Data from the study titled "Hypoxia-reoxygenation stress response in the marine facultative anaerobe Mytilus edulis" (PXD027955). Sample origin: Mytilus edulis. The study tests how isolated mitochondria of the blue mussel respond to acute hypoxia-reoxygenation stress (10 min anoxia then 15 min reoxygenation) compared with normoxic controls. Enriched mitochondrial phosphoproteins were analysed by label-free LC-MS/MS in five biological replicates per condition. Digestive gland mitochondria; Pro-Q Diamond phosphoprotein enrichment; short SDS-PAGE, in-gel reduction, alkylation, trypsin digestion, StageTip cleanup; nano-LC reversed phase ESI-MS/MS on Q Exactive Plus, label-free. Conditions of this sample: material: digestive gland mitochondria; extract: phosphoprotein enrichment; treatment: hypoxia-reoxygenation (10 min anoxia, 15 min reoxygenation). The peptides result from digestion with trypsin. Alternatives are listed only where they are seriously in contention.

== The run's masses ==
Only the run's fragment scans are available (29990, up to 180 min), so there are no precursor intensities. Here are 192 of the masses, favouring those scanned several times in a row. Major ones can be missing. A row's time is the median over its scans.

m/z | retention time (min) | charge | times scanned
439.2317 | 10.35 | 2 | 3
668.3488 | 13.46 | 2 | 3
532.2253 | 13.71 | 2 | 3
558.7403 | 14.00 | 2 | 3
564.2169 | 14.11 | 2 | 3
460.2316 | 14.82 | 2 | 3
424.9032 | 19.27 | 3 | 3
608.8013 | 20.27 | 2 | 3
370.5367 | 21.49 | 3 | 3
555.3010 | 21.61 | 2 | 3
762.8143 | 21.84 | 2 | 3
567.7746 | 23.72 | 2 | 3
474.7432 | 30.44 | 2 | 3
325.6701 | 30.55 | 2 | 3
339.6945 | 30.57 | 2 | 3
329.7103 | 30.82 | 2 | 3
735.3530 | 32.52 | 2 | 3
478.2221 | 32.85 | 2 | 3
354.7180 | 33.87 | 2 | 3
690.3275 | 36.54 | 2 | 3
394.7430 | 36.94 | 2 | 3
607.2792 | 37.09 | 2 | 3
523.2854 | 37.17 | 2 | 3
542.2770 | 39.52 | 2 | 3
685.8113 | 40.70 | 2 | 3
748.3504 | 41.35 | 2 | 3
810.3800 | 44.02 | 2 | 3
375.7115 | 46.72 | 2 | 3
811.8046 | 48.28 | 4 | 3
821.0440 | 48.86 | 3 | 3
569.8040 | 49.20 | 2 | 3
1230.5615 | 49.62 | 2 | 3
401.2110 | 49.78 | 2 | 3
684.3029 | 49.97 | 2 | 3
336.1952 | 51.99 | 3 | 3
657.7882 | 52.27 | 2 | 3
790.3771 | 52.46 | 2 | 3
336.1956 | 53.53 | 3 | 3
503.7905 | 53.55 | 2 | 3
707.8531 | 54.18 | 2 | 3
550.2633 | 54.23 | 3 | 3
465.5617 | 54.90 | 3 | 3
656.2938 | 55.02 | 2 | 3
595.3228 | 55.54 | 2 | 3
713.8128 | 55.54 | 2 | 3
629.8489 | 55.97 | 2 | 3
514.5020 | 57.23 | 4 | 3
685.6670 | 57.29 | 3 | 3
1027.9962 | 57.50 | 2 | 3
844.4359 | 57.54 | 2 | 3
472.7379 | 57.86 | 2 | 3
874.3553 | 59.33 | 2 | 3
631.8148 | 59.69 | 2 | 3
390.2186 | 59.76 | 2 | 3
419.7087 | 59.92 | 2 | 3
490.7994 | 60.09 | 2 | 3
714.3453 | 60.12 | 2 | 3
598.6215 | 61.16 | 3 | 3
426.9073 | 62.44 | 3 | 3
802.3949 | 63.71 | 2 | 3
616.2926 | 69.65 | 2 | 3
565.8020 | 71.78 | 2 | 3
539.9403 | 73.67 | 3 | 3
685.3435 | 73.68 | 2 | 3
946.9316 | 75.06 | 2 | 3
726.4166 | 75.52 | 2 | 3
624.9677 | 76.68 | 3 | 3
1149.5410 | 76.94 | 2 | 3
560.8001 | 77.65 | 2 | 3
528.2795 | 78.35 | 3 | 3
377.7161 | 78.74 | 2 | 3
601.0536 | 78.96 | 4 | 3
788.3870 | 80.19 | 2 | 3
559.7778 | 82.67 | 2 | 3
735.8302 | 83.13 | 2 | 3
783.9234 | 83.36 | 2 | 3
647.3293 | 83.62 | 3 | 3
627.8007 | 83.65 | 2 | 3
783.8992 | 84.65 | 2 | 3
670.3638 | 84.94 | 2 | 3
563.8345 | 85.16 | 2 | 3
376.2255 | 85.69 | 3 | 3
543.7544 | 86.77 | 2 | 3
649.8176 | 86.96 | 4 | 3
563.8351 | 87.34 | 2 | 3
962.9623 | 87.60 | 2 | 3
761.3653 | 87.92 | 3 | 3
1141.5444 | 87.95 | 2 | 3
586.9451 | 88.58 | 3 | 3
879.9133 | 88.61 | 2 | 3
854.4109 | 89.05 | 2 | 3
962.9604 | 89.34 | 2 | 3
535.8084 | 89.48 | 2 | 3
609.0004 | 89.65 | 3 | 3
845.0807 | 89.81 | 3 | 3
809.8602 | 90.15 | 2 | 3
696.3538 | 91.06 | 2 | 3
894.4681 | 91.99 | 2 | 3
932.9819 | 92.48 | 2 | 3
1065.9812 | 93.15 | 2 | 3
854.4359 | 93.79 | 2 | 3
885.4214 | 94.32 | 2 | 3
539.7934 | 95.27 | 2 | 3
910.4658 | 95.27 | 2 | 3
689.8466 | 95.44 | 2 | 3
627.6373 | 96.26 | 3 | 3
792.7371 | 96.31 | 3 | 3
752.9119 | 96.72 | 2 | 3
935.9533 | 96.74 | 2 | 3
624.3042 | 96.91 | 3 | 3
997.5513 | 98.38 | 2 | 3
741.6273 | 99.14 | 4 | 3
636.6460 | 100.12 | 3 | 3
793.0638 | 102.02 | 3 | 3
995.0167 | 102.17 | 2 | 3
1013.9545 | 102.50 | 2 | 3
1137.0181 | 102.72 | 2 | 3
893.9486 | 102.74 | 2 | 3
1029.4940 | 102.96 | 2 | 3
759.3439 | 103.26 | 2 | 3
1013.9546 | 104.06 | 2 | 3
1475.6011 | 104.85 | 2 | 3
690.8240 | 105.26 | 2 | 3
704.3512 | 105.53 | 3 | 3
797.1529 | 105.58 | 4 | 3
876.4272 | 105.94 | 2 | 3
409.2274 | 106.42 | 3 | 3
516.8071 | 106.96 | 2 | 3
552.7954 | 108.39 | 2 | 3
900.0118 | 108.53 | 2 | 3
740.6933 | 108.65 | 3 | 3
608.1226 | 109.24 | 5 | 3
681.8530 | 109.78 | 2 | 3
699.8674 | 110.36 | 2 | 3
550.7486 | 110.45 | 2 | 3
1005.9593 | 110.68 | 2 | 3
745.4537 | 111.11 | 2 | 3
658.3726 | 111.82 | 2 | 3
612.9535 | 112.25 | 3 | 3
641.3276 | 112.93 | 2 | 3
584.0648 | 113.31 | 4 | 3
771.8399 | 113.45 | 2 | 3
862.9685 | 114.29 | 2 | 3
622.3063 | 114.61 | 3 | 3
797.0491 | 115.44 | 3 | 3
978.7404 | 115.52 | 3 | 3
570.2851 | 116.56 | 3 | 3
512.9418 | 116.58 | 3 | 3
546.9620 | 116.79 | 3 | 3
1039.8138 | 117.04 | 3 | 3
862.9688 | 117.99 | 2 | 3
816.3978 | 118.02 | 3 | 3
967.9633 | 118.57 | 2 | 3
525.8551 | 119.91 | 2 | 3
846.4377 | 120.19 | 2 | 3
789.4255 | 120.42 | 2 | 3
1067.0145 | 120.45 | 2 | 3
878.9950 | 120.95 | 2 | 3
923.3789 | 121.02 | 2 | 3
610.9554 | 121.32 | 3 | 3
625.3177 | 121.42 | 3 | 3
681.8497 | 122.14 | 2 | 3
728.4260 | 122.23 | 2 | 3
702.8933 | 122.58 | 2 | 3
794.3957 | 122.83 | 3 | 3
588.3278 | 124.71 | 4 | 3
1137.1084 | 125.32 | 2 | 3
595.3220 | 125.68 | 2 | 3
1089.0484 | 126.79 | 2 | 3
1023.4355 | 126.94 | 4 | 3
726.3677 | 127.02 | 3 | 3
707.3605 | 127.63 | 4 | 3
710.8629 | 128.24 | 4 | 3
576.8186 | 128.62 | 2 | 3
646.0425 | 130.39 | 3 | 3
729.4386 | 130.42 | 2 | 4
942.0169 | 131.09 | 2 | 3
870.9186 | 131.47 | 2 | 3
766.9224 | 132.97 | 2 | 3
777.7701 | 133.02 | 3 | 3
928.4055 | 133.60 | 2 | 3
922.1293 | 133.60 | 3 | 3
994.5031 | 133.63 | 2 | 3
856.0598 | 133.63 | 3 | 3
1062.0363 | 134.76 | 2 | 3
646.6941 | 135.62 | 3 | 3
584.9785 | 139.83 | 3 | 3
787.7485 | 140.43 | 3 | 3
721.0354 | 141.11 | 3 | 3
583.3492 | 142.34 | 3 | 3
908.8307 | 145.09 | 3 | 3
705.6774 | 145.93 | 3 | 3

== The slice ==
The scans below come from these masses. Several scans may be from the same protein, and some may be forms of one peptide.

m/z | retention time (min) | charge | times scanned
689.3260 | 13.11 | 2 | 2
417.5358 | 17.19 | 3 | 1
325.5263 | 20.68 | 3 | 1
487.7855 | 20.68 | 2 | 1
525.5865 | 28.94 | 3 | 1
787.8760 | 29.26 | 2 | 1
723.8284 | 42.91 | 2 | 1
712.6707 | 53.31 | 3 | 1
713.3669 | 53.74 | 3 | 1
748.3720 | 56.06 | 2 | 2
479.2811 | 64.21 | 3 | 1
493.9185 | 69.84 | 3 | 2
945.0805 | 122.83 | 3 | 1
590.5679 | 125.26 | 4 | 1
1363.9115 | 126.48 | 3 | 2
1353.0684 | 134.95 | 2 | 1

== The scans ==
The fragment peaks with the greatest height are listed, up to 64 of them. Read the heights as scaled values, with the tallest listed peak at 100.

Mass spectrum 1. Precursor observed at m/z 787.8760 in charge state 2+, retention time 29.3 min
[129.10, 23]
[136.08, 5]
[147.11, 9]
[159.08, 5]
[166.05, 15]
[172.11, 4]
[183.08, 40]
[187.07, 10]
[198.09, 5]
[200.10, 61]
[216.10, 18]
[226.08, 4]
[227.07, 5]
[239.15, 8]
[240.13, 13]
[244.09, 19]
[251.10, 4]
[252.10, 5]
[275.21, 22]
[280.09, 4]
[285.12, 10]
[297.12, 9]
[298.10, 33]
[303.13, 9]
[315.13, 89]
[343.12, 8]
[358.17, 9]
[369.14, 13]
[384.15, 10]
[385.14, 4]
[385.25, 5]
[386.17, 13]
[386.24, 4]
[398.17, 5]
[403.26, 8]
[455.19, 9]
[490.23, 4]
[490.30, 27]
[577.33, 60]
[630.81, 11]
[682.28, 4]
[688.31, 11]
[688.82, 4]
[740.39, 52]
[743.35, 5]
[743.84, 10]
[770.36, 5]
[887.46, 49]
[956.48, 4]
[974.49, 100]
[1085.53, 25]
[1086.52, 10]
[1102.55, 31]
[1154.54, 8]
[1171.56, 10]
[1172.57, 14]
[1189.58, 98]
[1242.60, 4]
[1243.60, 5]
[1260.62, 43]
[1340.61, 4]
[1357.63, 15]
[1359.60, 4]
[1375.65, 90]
Assignment: AQDASQSFYSSQKK (very strong, 99%)
Assignments: 129.10 -> y1-H2O | 136.08 -> Imm-Y | 147.11 -> y1 | 159.08 -> AS internal | 172.11 -> a2 | 183.08 -> b2-NH3 | 187.07 -> DA internal | 198.09 -> SQ-H2O internal | 200.10 -> b2 | 216.10 -> SQ internal | 244.09 -> QD internal | 251.10 -> YS internal | 275.21 -> y2 | 285.12 -> SQS-H2O internal | 297.12 -> b3-H2O | 298.10 -> b3-NH3 | 303.13 -> SQS internal | 315.13 -> b3 | 358.17 -> a4 | 369.14 -> b4-NH3 | 385.25 -> y3-H2O | 386.17 -> b4 | 386.24 -> y3-NH3 | 398.17 -> SFY internal | 403.26 -> y3 | 455.19 -> b5-H2O | 490.30 -> y4 | 577.33 -> y5 | 630.81 -> y11++ | 740.39 -> y6 | 743.35 -> y13-H2O++ | 743.84 -> y13-NH3++ | 887.46 -> y7 | 956.48 -> y8-H2O | 974.49 -> y8 | 1085.53 -> y9-NH3 | 1102.55 -> y9 | 1171.56 -> y10-H2O | 1172.57 -> y10-H2O isotope | 1189.58 -> y10 | 1242.60 -> y11-H2O | 1243.60 -> y11-NH3 | 1260.62 -> y11 | 1357.63 -> y12-H2O | 1375.65 -> y12

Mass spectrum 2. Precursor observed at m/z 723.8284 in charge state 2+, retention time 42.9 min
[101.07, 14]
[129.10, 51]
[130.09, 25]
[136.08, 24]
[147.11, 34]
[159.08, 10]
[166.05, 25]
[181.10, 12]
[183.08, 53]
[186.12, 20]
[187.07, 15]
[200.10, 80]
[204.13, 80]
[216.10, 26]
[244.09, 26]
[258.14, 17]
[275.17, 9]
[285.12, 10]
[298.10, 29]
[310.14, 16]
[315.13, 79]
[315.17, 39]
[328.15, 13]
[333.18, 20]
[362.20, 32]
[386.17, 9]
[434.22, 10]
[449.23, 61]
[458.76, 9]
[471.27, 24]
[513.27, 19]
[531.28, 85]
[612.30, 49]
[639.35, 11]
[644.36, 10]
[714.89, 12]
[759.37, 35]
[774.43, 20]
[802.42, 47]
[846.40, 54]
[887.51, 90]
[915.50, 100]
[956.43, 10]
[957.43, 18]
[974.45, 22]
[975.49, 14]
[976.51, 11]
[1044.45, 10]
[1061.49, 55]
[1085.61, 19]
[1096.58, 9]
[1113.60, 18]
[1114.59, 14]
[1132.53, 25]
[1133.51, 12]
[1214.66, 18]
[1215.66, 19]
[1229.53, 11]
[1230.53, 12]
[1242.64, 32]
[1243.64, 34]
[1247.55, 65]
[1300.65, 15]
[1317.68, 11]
Against scan 1, the neutral mass is about 128.10 Da lighter. Recurring here: that scan's b2, b3, b4 and y1. Moved by the same mass: that scan's y3 to 275.17 (y2 here), y4 to 362.20 (y3 here), y5 to 449.23 (y4 here), y6 to 612.30 (y5 here), y7 to 759.37 (y6 here).
Assignment: AQDASQSFYSSQK (very strong, 99%)
Assignments: 101.07 -> Imm-Q | 129.10 -> y1-H2O | 130.09 -> y1-NH3 | 136.08 -> Imm-Y | 147.11 -> y1 | 159.08 -> AS internal | 183.08 -> b2-NH3 | 187.07 -> DA internal | 200.10 -> b2 | 216.10 -> SQ internal | 244.09 -> QD internal | 258.14 -> y2-NH3 | 275.17 -> y2 | 298.10 -> b3-NH3 | 315.13 -> b3 | 362.20 -> y3 | 386.17 -> b4 | 449.23 -> y4 | 612.30 -> y5 | 759.37 -> y6 | 846.40 -> y7 | 957.43 -> y8-NH3 | 974.45 -> y8 | 1044.45 -> y9-NH3 | 1061.49 -> y9 | 1132.53 -> y10 | 1229.53 -> y11-H2O | 1230.53 -> y11-NH3 | 1247.55 -> y11

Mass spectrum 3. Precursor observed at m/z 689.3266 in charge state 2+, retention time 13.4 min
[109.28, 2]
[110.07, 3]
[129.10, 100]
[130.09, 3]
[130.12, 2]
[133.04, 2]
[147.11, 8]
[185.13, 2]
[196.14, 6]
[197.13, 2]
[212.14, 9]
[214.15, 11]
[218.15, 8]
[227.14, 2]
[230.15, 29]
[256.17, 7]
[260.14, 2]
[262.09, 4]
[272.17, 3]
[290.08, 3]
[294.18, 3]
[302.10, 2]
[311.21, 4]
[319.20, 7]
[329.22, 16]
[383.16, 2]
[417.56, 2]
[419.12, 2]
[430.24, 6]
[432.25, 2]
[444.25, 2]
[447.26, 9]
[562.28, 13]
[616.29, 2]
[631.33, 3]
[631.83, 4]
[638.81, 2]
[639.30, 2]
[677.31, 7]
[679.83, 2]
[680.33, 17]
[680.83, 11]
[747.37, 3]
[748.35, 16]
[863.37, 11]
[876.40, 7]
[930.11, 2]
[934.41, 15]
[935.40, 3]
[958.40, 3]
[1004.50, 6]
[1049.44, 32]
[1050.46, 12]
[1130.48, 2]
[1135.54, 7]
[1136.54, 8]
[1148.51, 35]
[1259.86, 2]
Assignment: TKVDADAN(deam)DQTAK (very strong, 99%)
Assignments: 129.10 -> y1-H2O | 130.09 -> y1-NH3 | 147.11 -> y1 | 212.14 -> b2-H2O | 218.15 -> y2 | 230.15 -> b2 | 302.10 -> DAD internal | 311.21 -> b3-H2O | 319.20 -> y3 | 329.22 -> b3 | 430.24 -> y4-NH3 | 444.25 -> b4 | 447.26 -> y4 | 562.28 -> y5 | 638.81 -> y12++ | 639.30 -> y12++ isotope | 677.31 -> y6 | 748.35 -> y7 | 863.37 -> y8 | 934.41 -> y9 | 1049.44 -> y10 | 1130.48 -> y11-H2O | 1148.51 -> y11

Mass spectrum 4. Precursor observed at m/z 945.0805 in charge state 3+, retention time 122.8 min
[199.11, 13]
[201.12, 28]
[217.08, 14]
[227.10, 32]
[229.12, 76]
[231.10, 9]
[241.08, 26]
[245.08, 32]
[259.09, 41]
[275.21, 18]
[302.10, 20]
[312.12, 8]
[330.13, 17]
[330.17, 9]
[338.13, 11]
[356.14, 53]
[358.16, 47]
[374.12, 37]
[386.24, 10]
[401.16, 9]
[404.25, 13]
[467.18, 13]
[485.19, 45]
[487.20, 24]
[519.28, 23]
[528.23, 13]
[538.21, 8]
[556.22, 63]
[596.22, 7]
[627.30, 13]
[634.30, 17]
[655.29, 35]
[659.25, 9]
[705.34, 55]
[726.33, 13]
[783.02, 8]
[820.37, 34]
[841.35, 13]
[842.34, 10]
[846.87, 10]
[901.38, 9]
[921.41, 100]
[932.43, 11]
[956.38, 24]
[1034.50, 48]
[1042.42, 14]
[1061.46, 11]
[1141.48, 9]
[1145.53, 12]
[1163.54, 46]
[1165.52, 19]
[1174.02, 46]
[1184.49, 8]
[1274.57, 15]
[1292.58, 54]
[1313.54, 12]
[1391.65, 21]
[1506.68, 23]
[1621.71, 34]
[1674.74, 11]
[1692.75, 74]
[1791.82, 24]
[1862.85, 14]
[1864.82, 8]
Assignment: IDEEPEEEAVADDVEEITDADDEKK (very strong, 99%)
Assignments: 199.11 -> EP-CO internal | 201.12 -> a2 | 217.08 -> TD internal | 227.10 -> EP internal | 229.12 -> b2 | 231.10 -> EE-CO internal | 241.08 -> EE-H2O internal | 245.08 -> DE internal | 259.09 -> EE internal | 275.21 -> y2 | 302.10 -> ADD internal | 312.12 -> EEA-H2O internal | 330.13 -> EEA internal | 330.17 -> a3 | 338.13 -> EEP-H2O internal | 356.14 -> EEP internal | 358.16 -> b3 | 374.12 -> DEE internal | 386.24 -> y3-H2O | 404.25 -> y3 | 485.19 -> EEPE internal | 487.20 -> b4 | 519.28 -> y4 | 556.22 -> PEEEA internal | 634.30 -> y5 | 655.29 -> PEEEAV internal | 705.34 -> y6 | 820.37 -> y7 | 842.34 -> b7 | 846.87 -> y15++ | 921.41 -> y8 | 1034.50 -> y9 | 1042.42 -> b9 | 1141.48 -> b10 | 1145.53 -> y10-H2O | 1163.54 -> y10 | 1174.02 -> y21++ | 1274.57 -> y11-H2O | 1292.58 -> y11 | 1391.65 -> y12 | 1506.68 -> y13 | 1621.71 -> y14 | 1674.74 -> y15-H2O | 1692.75 -> y15 | 1791.82 -> y16 | 1862.85 -> y17

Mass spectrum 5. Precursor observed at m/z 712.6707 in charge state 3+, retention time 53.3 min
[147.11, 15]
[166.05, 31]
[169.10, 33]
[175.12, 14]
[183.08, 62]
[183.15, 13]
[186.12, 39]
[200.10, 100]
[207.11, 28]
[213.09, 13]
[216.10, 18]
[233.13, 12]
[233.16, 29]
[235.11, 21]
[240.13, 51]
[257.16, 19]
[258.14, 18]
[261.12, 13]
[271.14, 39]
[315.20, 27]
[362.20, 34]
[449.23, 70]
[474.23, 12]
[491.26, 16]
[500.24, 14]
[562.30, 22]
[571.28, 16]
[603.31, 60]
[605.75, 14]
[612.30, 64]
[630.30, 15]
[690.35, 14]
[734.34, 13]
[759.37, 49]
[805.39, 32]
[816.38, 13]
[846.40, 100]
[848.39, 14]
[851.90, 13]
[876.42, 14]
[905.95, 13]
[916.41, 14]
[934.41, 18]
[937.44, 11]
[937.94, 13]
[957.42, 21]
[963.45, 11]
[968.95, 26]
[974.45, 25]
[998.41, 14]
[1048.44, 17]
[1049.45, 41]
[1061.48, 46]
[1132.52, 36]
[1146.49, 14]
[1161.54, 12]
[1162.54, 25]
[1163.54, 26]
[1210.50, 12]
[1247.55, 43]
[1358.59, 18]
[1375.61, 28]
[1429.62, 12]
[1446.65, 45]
Relative to scan 2, the neutral mass is about 689.35 Da heavier. Shared peaks include that scan's y4, y5, y6, y7, y8, y9, y10 and y11.
Assignment: AQAYAK(cam)AQDASQSFYSSQK (strong, 90%)
Assignments: 147.11 -> y1 | 183.08 -> b2-NH3 | 200.10 -> b2 | 207.11 -> AY-CO internal | 216.10 -> SQ internal | 235.11 -> AY internal | 257.16 -> y2-H2O | 258.14 -> y2-NH3 | 271.14 -> b3 | 362.20 -> y3 | 449.23 -> y4 | 491.26 -> AYAK(cam) internal | 500.24 -> K(cam)AQD internal | 612.30 -> y5 | 690.35 -> b6 | 759.37 -> y6 | 816.38 -> y14++ | 846.40 -> y7 | 851.90 -> y15++ | 957.42 -> y8-NH3 | 968.95 -> y17++ | 974.45 -> y8 | 1061.48 -> y9 | 1132.52 -> y10 | 1162.54 -> b11 | 1163.54 -> b11 isotope | 1247.55 -> y11 | 1358.59 -> y12-NH3 | 1375.61 -> y12 | 1429.62 -> y13-NH3 | 1446.65 -> y13

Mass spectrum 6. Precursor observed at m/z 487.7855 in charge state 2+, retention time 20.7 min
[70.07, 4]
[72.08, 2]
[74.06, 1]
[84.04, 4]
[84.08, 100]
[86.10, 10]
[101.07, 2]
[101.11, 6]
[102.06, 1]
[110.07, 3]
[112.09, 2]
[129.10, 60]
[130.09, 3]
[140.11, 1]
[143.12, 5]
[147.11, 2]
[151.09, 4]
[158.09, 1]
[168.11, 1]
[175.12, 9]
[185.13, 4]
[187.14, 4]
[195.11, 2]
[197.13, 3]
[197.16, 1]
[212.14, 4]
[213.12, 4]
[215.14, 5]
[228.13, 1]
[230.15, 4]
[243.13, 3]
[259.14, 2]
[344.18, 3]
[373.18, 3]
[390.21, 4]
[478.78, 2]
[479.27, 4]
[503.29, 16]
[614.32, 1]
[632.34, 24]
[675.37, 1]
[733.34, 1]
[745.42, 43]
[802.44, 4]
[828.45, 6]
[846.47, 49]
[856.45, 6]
Assignment: KTLEINTR (very strong, 99%)
Assignments: 74.06 -> Imm-T | 84.04 -> Imm-E-H2O | 84.08 -> Imm-K-NH3 | 86.10 -> Imm-L/I | 101.11 -> a1 | 102.06 -> Imm-E | 112.09 -> Imm-R-NH3 | 158.09 -> y1-NH3 | 175.12 -> y1 | 187.14 -> TL-CO internal | 197.13 -> TL-H2O internal | 212.14 -> b2-H2O | 213.12 -> b2-NH3 | 215.14 -> TL internal | 228.13 -> IN internal | 230.15 -> b2 | 243.13 -> LE internal | 259.14 -> y2-NH3 | 344.18 -> TLE internal | 373.18 -> y3-NH3 | 390.21 -> y3 | 478.78 -> prec-H2O++ | 479.27 -> prec-NH3++ | 503.29 -> y4 | 614.32 -> y5-H2O | 632.34 -> y5 | 745.42 -> y6 | 828.45 -> y7-H2O | 846.47 -> y7

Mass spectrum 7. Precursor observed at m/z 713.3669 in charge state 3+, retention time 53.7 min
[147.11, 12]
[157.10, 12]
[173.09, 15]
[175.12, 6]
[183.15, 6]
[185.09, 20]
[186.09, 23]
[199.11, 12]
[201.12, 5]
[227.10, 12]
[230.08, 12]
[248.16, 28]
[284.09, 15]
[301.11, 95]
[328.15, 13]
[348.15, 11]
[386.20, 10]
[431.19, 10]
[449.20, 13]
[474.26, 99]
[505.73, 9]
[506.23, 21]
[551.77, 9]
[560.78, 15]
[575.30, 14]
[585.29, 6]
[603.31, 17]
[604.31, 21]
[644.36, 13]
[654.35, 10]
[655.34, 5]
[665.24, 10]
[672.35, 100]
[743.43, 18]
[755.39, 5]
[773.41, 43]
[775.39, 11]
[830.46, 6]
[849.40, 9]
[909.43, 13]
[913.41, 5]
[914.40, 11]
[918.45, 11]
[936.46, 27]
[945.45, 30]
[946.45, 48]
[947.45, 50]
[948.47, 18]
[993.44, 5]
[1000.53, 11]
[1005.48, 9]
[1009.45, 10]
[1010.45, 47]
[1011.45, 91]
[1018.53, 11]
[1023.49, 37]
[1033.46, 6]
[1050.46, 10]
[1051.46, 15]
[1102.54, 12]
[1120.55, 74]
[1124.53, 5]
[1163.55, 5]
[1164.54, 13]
Assignment: TALKETVSSTPSYTPTPETK (very strong, 99%)
Assignments: 147.11 -> y1 | 157.10 -> PS-CO internal | 173.09 -> b2 | 185.09 -> PS internal | 199.11 -> TP internal | 201.12 -> TV internal | 227.10 -> PE internal | 248.16 -> y2 | 328.15 -> TPE internal | 348.15 -> PSY internal | 449.20 -> TPSY internal | 474.26 -> y4 | 551.77 -> y10-H2O++ | 560.78 -> y10++ | 575.30 -> y5 | 644.36 -> b6 | 654.35 -> y6-H2O | 672.35 -> y6 | 743.43 -> b7 | 755.39 -> y7-H2O | 773.41 -> y7 | 830.46 -> b8 | 918.45 -> y8-H2O | 936.46 -> y8 | 1000.53 -> b10-H2O | 1005.48 -> y9-H2O | 1018.53 -> b10 | 1023.49 -> y9 | 1102.54 -> y10-H2O | 1120.55 -> y10

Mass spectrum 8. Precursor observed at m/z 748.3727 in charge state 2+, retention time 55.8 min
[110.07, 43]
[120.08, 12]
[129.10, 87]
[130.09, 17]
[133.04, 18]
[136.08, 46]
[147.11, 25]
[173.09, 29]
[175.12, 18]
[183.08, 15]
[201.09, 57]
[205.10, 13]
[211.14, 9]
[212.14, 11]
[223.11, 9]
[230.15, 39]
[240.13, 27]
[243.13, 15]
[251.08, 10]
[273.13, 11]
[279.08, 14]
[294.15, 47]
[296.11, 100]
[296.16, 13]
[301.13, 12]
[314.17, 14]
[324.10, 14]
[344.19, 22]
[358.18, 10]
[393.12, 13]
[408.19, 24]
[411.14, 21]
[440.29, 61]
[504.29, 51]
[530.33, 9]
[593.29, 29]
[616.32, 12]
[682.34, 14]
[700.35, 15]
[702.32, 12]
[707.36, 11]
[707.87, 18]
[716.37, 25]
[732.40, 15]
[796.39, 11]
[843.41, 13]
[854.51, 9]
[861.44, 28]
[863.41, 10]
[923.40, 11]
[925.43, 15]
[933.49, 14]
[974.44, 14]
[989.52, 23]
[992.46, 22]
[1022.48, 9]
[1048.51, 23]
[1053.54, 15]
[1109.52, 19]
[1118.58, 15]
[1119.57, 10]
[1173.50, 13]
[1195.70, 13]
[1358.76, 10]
Assignment: EALEKEYEPLM(ox)K (very strong, 99%)
Assignments: 129.10 -> y1-H2O | 130.09 -> y1-NH3 | 136.08 -> Imm-Y | 147.11 -> y1 | 173.09 -> a2 | 183.08 -> b2-H2O | 201.09 -> b2 | 230.15 -> y2-CH4SO | 294.15 -> y2 | 296.16 -> b3-H2O | 314.17 -> b3 | 358.18 -> PLM(ox) internal | 440.29 -> y4-CH4SO | 504.29 -> y4 | 593.29 -> b10-NH3++ | 682.34 -> b6-H2O | 700.35 -> b6 | 716.37 -> prec-CH4SO++ | 732.40 -> y6-CH4SO | 796.39 -> y6 | 861.44 -> y7-CH4SO | 863.41 -> b7 | 925.43 -> y7 | 974.44 -> b8-H2O | 989.52 -> y8-CH4SO | 992.46 -> b8 | 1118.58 -> y9-CH4SO

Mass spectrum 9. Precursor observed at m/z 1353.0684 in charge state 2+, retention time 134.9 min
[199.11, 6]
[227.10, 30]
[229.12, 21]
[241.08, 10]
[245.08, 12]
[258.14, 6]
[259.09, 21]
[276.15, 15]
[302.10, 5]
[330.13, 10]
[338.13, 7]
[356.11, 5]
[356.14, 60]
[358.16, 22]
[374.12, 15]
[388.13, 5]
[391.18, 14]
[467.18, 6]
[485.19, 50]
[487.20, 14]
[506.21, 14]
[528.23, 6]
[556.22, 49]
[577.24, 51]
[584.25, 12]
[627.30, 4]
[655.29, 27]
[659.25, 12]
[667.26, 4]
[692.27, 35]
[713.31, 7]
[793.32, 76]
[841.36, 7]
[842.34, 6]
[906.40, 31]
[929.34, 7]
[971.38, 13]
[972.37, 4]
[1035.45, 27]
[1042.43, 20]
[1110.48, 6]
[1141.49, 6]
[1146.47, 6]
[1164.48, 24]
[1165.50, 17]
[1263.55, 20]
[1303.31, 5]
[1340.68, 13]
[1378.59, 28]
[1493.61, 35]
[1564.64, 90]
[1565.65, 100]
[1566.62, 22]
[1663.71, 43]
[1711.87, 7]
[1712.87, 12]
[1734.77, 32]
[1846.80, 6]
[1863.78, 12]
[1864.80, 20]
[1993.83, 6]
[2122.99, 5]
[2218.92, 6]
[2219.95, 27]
Relative to scan 4, this peptide measures about 128.10 Da lighter. Recurring here: that scan's b2, b3, b4, b7, b9 and b10. Shifted by that mass: that scan's y3 to 276.15 (y2 here), y4 to 391.18 (y3 here), y5 to 506.21 (y4 here), y6 to 577.24 (y5 here), y7 to 692.27 (y6 here).
Assignment: IDEEPEEEAVADDVEEITDADDEK (very strong, 99%)
Assignments: 199.11 -> EP-CO internal | 227.10 -> EP internal | 229.12 -> b2 | 241.08 -> EE-H2O internal | 245.08 -> DE internal | 258.14 -> y2-H2O | 259.09 -> EE internal | 276.15 -> y2 | 302.10 -> ADD internal | 330.13 -> EEA internal | 338.13 -> EEP-H2O internal | 356.11 -> DEE-H2O internal | 356.14 -> EEP internal | 358.16 -> b3 | 374.12 -> DEE internal | 388.13 -> EEE internal | 391.18 -> y3 | 485.19 -> EEPE internal | 487.20 -> b4 | 506.21 -> y4 | 556.22 -> PEEEA internal | 577.24 -> y5 | 584.25 -> b5 | 655.29 -> PEEEAV internal | 692.27 -> y6 | 713.31 -> b6 | 793.32 -> y7 | 842.34 -> b7 | 906.40 -> y8 | 971.38 -> b8 | 1035.45 -> y9 | 1042.43 -> b9 | 1141.49 -> b10 | 1146.47 -> y10-H2O | 1164.48 -> y10 | 1165.50 -> y21-H2O++ | 1263.55 -> y11 | 1378.59 -> y12 | 1493.61 -> y13 | 1564.64 -> y14 | 1565.65 -> y14 isotope | 1663.71 -> y15 | 1734.77 -> y16 | 1846.80 -> y17-NH3 | 1863.78 -> y17 | 1864.80 -> y17 isotope | 2218.92 -> y20

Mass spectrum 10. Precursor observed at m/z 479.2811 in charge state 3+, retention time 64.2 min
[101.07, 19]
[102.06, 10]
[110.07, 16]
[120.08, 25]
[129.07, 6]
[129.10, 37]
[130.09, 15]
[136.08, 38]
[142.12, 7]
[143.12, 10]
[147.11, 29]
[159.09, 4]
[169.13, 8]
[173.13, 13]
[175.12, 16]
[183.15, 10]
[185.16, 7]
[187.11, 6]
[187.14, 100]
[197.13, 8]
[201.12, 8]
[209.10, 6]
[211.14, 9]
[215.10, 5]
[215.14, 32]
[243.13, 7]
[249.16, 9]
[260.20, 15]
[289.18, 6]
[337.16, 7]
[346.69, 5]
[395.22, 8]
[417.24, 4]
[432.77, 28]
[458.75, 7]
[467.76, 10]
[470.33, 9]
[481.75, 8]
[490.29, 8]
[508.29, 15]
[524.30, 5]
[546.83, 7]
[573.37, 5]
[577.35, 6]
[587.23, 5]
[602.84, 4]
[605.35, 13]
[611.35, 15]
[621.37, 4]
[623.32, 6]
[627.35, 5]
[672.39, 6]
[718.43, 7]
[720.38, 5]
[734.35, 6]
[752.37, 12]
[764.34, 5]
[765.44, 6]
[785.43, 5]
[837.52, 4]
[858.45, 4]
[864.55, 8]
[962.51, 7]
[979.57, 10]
Assignment: TLEIN(deam)TRHPLIK (very strong, 99%)
Assignments: 102.06 -> Imm-E | 110.07 -> Imm-H | 129.10 -> y1-H2O | 130.09 -> y1-NH3 | 147.11 -> y1 | 183.15 -> PL-CO internal | 187.14 -> y3++ | 197.13 -> b2-H2O | 211.14 -> PL internal | 215.14 -> b2 | 243.13 -> LE internal | 260.20 -> y2 | 395.22 -> TRH internal | 432.77 -> y7++ | 470.33 -> y4 | 490.29 -> y8++ | 546.83 -> y9++ | 602.84 -> y10-NH3++ | 611.35 -> y10++ | 979.57 -> y8

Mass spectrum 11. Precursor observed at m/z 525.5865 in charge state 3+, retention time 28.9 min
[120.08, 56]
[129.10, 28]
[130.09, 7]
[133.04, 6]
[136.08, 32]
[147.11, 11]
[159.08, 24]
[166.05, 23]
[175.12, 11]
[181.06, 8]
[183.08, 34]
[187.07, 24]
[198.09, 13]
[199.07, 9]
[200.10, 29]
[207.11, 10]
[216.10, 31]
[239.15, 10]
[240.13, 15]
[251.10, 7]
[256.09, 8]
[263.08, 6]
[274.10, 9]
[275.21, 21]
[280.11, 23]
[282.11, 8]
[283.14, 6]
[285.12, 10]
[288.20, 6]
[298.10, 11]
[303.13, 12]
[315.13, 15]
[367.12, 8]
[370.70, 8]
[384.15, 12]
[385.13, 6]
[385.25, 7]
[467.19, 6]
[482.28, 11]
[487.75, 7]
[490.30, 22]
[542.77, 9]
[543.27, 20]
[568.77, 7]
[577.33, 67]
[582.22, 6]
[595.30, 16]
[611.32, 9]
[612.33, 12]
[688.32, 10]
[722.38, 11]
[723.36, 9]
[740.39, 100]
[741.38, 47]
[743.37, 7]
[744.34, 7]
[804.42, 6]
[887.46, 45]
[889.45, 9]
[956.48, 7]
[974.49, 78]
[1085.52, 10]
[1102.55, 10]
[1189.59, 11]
The same neutral mass as scan 1, in a different charge state and at about the same time. Shared peaks include scan 1's y2, y4, y5, y6, y7, y8, y9 and y10.
Assignment: AQDASQSFYSSQKK (very strong, 99%)
Assignments: 120.08 -> Imm-F | 129.10 -> y1-H2O | 130.09 -> y1-NH3 | 136.08 -> Imm-Y | 147.11 -> y1 | 159.08 -> AS internal | 183.08 -> b2-NH3 | 187.07 -> DA internal | 198.09 -> SQ-H2O internal | 200.10 -> b2 | 216.10 -> SQ internal | 251.10 -> YS internal | 256.09 -> DAS-H2O internal | 274.10 -> DAS internal | 275.21 -> y2 | 285.12 -> SQS-H2O internal | 298.10 -> b3-NH3 | 303.13 -> SQS internal | 315.13 -> b3 | 370.70 -> y6++ | 385.25 -> y3-H2O | 487.75 -> y8++ | 490.30 -> y4 | 542.77 -> y9-H2O++ | 543.27 -> y9-NH3++ | 577.33 -> y5 | 595.30 -> y10++ | 688.32 -> y12++ | 722.38 -> y6-H2O | 723.36 -> y6-NH3 | 740.39 -> y6 | 887.46 -> y7 | 956.48 -> y8-H2O | 974.49 -> y8 | 1085.52 -> y9-NH3 | 1102.55 -> y9 | 1189.59 -> y10

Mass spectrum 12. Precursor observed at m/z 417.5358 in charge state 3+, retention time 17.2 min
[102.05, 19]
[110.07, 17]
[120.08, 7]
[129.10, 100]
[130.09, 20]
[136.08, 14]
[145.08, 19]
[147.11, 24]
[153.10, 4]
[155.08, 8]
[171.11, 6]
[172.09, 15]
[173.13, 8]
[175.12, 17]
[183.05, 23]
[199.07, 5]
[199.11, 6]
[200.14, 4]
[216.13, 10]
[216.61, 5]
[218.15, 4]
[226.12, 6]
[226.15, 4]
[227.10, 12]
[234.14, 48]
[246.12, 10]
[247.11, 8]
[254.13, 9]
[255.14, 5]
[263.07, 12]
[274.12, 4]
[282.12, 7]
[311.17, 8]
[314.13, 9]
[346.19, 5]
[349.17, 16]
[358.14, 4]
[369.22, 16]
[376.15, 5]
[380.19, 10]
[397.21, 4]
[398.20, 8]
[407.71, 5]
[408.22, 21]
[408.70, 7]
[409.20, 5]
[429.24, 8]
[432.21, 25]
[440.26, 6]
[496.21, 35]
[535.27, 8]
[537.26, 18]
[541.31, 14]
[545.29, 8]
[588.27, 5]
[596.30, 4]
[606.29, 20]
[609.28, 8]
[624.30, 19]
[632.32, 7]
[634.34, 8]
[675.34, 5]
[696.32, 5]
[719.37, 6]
Assignment: EAKPESLM(ox)DSK (very strong, 99%)
Assignments: 102.05 -> a1 | 129.10 -> y1-H2O | 130.09 -> y1-NH3 | 147.11 -> y1 | 216.13 -> y2-H2O | 234.14 -> y2 | 311.17 -> b3-H2O | 314.13 -> PES internal | 349.17 -> y3 | 376.15 -> LM(ox)D internal | 408.22 -> b4-H2O | 409.20 -> b4-NH3 | 432.21 -> y4-CH4SO | 496.21 -> y4 | 537.26 -> b5-H2O | 545.29 -> y5-CH4SO | 609.28 -> y5 | 624.30 -> b6-H2O | 632.32 -> y6-CH4SO | 696.32 -> y6

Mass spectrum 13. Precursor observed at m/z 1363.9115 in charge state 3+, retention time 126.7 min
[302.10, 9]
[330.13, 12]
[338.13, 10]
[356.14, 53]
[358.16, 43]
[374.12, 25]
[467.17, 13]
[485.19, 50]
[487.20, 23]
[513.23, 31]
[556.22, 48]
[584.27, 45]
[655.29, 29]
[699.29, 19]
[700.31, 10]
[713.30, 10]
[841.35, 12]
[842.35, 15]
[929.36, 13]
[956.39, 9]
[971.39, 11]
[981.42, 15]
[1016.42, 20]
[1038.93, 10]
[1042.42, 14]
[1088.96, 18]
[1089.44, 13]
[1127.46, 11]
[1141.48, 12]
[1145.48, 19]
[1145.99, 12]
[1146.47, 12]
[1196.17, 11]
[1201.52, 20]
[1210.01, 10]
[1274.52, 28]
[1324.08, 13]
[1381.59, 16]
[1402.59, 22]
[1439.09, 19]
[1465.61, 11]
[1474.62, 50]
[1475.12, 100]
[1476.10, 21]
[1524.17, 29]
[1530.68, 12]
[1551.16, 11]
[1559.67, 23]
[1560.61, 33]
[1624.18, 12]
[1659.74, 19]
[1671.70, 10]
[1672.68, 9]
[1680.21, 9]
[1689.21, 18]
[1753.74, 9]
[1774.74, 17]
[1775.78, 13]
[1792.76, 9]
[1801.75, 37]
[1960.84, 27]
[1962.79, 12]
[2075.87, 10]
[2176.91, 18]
Assignment: IDEEPEEEAVADDVEEITDADDEKKEESTEDAHDEL picked at isotope +1 (very strong, 99%)
Assignments: 302.10 -> ADD internal | 330.13 -> EEA internal | 338.13 -> EEP-H2O internal | 356.14 -> EEP internal | 358.16 -> b3 | 374.12 -> DEE internal | 485.19 -> EEPE internal | 487.20 -> b4 | 513.23 -> y4 | 556.22 -> PEEEA internal | 584.27 -> b5 | 655.29 -> PEEEAV internal | 699.29 -> y6 | 713.30 -> b6 | 842.35 -> b7 | 971.39 -> b8 | 1016.42 -> y9 | 1042.42 -> b9 | 1088.96 -> y19++ | 1127.46 -> y10-H2O | 1141.48 -> b10 | 1145.48 -> y10 | 1201.52 -> y21-NH3++ | 1210.01 -> y21++ | 1274.52 -> y11 | 1324.08 -> y23++ | 1381.59 -> y24++ | 1402.59 -> y12 | 1439.09 -> y25++ | 1465.61 -> y26-H2O++ | 1474.62 -> y26++ | 1475.12 -> y26++ isotope | 1524.17 -> y27++ | 1530.68 -> y13 | 1551.16 -> y28-NH3++ | 1559.67 -> y28++ | 1624.18 -> y29++ | 1659.74 -> y14 | 1680.21 -> y30-NH3++ | 1774.74 -> y15 | 1792.76 -> y32-H2O++ | 1801.75 -> y32++ | 1960.84 -> y17 | 2075.87 -> y18 | 2176.91 -> y19

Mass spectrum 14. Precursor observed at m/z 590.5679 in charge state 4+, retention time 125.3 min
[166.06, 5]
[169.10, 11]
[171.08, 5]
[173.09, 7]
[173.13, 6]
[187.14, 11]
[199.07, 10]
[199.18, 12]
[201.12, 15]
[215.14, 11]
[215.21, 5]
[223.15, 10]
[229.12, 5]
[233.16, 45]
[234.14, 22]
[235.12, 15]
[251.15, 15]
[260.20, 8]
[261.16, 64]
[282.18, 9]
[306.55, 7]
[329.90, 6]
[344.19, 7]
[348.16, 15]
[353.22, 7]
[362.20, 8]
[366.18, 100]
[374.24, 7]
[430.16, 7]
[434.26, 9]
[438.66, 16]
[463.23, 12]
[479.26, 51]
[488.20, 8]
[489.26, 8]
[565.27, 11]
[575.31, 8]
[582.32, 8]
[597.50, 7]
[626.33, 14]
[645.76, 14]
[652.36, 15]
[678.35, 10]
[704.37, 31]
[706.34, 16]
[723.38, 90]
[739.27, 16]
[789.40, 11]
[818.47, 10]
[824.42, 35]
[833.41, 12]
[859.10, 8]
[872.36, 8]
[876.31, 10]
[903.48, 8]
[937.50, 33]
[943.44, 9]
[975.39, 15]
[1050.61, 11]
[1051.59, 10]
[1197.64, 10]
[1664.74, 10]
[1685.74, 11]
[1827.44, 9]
Assignment: DLHLPQENTLFLLTPHLDNK picked at isotope +1 (very strong, 98%)
Assignments: 187.14 -> TL-CO internal | 201.12 -> a2 | 215.14 -> TL internal | 223.15 -> LH-CO internal | 229.12 -> b2 | 235.12 -> PH internal | 251.15 -> LH internal | 261.16 -> y2 | 348.16 -> b3-H2O | 362.20 -> y6++ | 366.18 -> b3 | 374.24 -> LFL internal | 463.23 -> PHLD internal | 479.26 -> b4 | 489.26 -> y4 | 626.33 -> y5 | 704.37 -> b6 | 706.34 -> y6-NH3 | 723.38 -> y6 | 824.42 -> y7 | 833.41 -> b7 | 937.50 -> y8 | 1050.61 -> y9

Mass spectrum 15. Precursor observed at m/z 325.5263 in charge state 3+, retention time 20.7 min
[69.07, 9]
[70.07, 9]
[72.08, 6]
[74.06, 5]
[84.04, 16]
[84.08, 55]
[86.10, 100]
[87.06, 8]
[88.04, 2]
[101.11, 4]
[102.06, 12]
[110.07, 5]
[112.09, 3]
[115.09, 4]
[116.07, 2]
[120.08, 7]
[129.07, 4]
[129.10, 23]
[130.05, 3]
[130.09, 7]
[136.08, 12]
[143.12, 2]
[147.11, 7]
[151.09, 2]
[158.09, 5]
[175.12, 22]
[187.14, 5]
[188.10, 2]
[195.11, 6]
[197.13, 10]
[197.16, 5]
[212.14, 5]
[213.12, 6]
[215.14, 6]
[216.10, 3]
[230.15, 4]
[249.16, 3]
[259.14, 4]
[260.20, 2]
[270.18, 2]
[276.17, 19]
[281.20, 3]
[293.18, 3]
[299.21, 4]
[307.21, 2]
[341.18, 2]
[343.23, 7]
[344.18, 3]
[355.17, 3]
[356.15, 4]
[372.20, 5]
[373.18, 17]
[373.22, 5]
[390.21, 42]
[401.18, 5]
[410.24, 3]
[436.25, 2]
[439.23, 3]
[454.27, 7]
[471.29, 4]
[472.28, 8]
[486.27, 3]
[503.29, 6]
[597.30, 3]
The same neutral mass as scan 6, at another charge and at about the same time. Shared peaks include scan 6's b2, y1, y3 and y4.
Assignment: KTLEINTR (very strong, 99%)
Assignments: 74.06 -> Imm-T | 84.04 -> Imm-E-H2O | 84.08 -> Imm-K-NH3 | 86.10 -> Imm-L/I | 87.06 -> Imm-N | 101.11 -> a1 | 102.06 -> Imm-E | 112.09 -> Imm-R-NH3 | 158.09 -> y1-NH3 | 175.12 -> y1 | 187.14 -> TL-CO internal | 188.10 -> NT-CO internal | 197.13 -> TL-H2O internal | 212.14 -> b2-H2O | 213.12 -> b2-NH3 | 215.14 -> TL internal | 216.10 -> NT internal | 230.15 -> b2 | 259.14 -> y2-NH3 | 276.17 -> y2 | 293.18 -> b5++ | 343.23 -> b3 | 344.18 -> TLE internal | 372.20 -> y3-H2O | 373.18 -> y3-NH3 | 390.21 -> y3 | 454.27 -> b4-H2O | 472.28 -> b4 | 486.27 -> y4-NH3 | 503.29 -> y4

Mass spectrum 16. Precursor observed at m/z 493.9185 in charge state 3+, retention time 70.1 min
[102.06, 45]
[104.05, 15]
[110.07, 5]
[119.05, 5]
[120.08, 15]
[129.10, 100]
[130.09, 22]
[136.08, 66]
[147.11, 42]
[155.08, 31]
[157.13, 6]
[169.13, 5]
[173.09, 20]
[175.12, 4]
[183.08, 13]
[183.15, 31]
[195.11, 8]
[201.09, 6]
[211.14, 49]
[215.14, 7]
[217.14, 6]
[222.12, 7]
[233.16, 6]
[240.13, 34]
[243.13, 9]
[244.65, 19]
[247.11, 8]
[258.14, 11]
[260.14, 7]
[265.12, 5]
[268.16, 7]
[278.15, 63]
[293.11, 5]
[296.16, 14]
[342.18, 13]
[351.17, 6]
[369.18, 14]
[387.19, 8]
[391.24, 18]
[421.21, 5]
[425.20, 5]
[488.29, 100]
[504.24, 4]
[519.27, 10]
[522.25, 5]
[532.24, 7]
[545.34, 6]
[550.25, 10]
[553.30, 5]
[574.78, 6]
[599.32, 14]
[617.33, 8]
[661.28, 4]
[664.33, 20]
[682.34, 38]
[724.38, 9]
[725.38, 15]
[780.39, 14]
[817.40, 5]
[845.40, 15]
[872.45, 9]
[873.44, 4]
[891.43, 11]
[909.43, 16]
Against scan 8, this peptide measures about 16.00 Da lighter. The peaks in common include scan 8's b2 and y1. Shifted by that mass: scan 8's y2 to 278.15, y4 to 488.29, y6 to 780.39, y7 to 909.43.
Assignment: EALEKEYEPLMK (very strong, 99%)
Assignments: 102.06 -> a1 | 104.05 -> Imm-M | 129.10 -> y1-H2O | 130.09 -> y1-NH3 | 136.08 -> Imm-Y | 147.11 -> y1 | 173.09 -> a2 | 183.08 -> b2-H2O | 183.15 -> PL-CO internal | 201.09 -> b2 | 211.14 -> PL internal | 215.14 -> LE-CO internal | 240.13 -> EK-H2O internal | 243.13 -> LE internal | 244.65 -> y4++ | 258.14 -> EK internal | 260.14 -> y2-H2O | 265.12 -> EY-CO internal | 278.15 -> y2 | 293.11 -> EY internal | 296.16 -> b3-H2O | 342.18 -> PLM internal | 369.18 -> EKE-H2O internal | 387.19 -> EKE internal | 391.24 -> y3 | 421.21 -> KEY internal | 425.20 -> b4-H2O | 488.29 -> y4 | 519.27 -> y8++ | 550.25 -> EKEY internal | 553.30 -> b5-H2O | 574.78 -> y9-H2O++ | 599.32 -> y5-H2O | 617.33 -> y5 | 682.34 -> b6-H2O | 780.39 -> y6 | 845.40 -> b7-H2O | 891.43 -> y7-H2O | 909.43 -> y7

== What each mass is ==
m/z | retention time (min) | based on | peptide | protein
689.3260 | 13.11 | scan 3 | TKVDADAN(deam)DQTAK | HSP90B (A0A8S3SEB5)
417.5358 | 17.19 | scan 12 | EAKPESLM(ox)DSK | VAPA (A0A8S3PYA0)
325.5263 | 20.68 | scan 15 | KTLEINTR | HSP90B (A0A8S3SEB5)
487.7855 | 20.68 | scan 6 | KTLEINTR | HSP90B (A0A8S3SEB5)
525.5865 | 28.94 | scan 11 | AQDASQSFYSSQKK | HSP90B (A0A8S3SEB5)
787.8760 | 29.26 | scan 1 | AQDASQSFYSSQKK | HSP90B (A0A8S3SEB5)
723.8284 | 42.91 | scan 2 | AQDASQSFYSSQK | HSP90B (A0A8S3SEB5)
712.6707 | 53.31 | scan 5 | AQAYAK(cam)AQDASQSFYSSQK | HSP90B (A0A8S3SEB5)
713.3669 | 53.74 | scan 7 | TALKETVSSTPSYTPTPETK | VAPA (A0A8S3PYA0)
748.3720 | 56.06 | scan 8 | EALEKEYEPLM(ox)K | HSP90B (A0A8S3SEB5)
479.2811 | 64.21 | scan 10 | TLEIN(deam)TRHPLIK | HSP90B (A0A8S3SEB5)
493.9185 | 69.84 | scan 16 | EALEKEYEPLMK | HSP90B (A0A8S3SEB5)
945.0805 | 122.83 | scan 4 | IDEEPEEEAVADDVEEITDADDEKK | HSP90B (A0A8S3SEB5)
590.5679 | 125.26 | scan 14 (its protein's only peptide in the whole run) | DLHLPQENTLFLLTPHLDNK picked at isotope +1 | FAF1 (A0A8S3RP21) (rests on one peptide)
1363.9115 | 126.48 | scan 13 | IDEEPEEEAVADDVEEITDADDEKKEESTEDAHDEL picked at isotope +1 | HSP90B (A0A8S3SEB5)
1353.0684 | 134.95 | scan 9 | IDEEPEEEAVADDVEEITDADDEK | HSP90B (A0A8S3SEB5)

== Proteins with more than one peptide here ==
- Scans 1, 2, 3, 4, 5, 6, 8, 9, 10, 11, 13, 15 and 16: 10 peptides of HSP90B (MEDL_30224, A0A8S3SEB5). These scans cover residues 272-283, 327-358, 362-374 and 395-430 of its 430 residues.
- Scans 7 and 12: 2 peptides of VAPA (MEDL_3446, A0A8S3PYA0). These scans cover residues 94-104 and 170-189 of its 220 residues.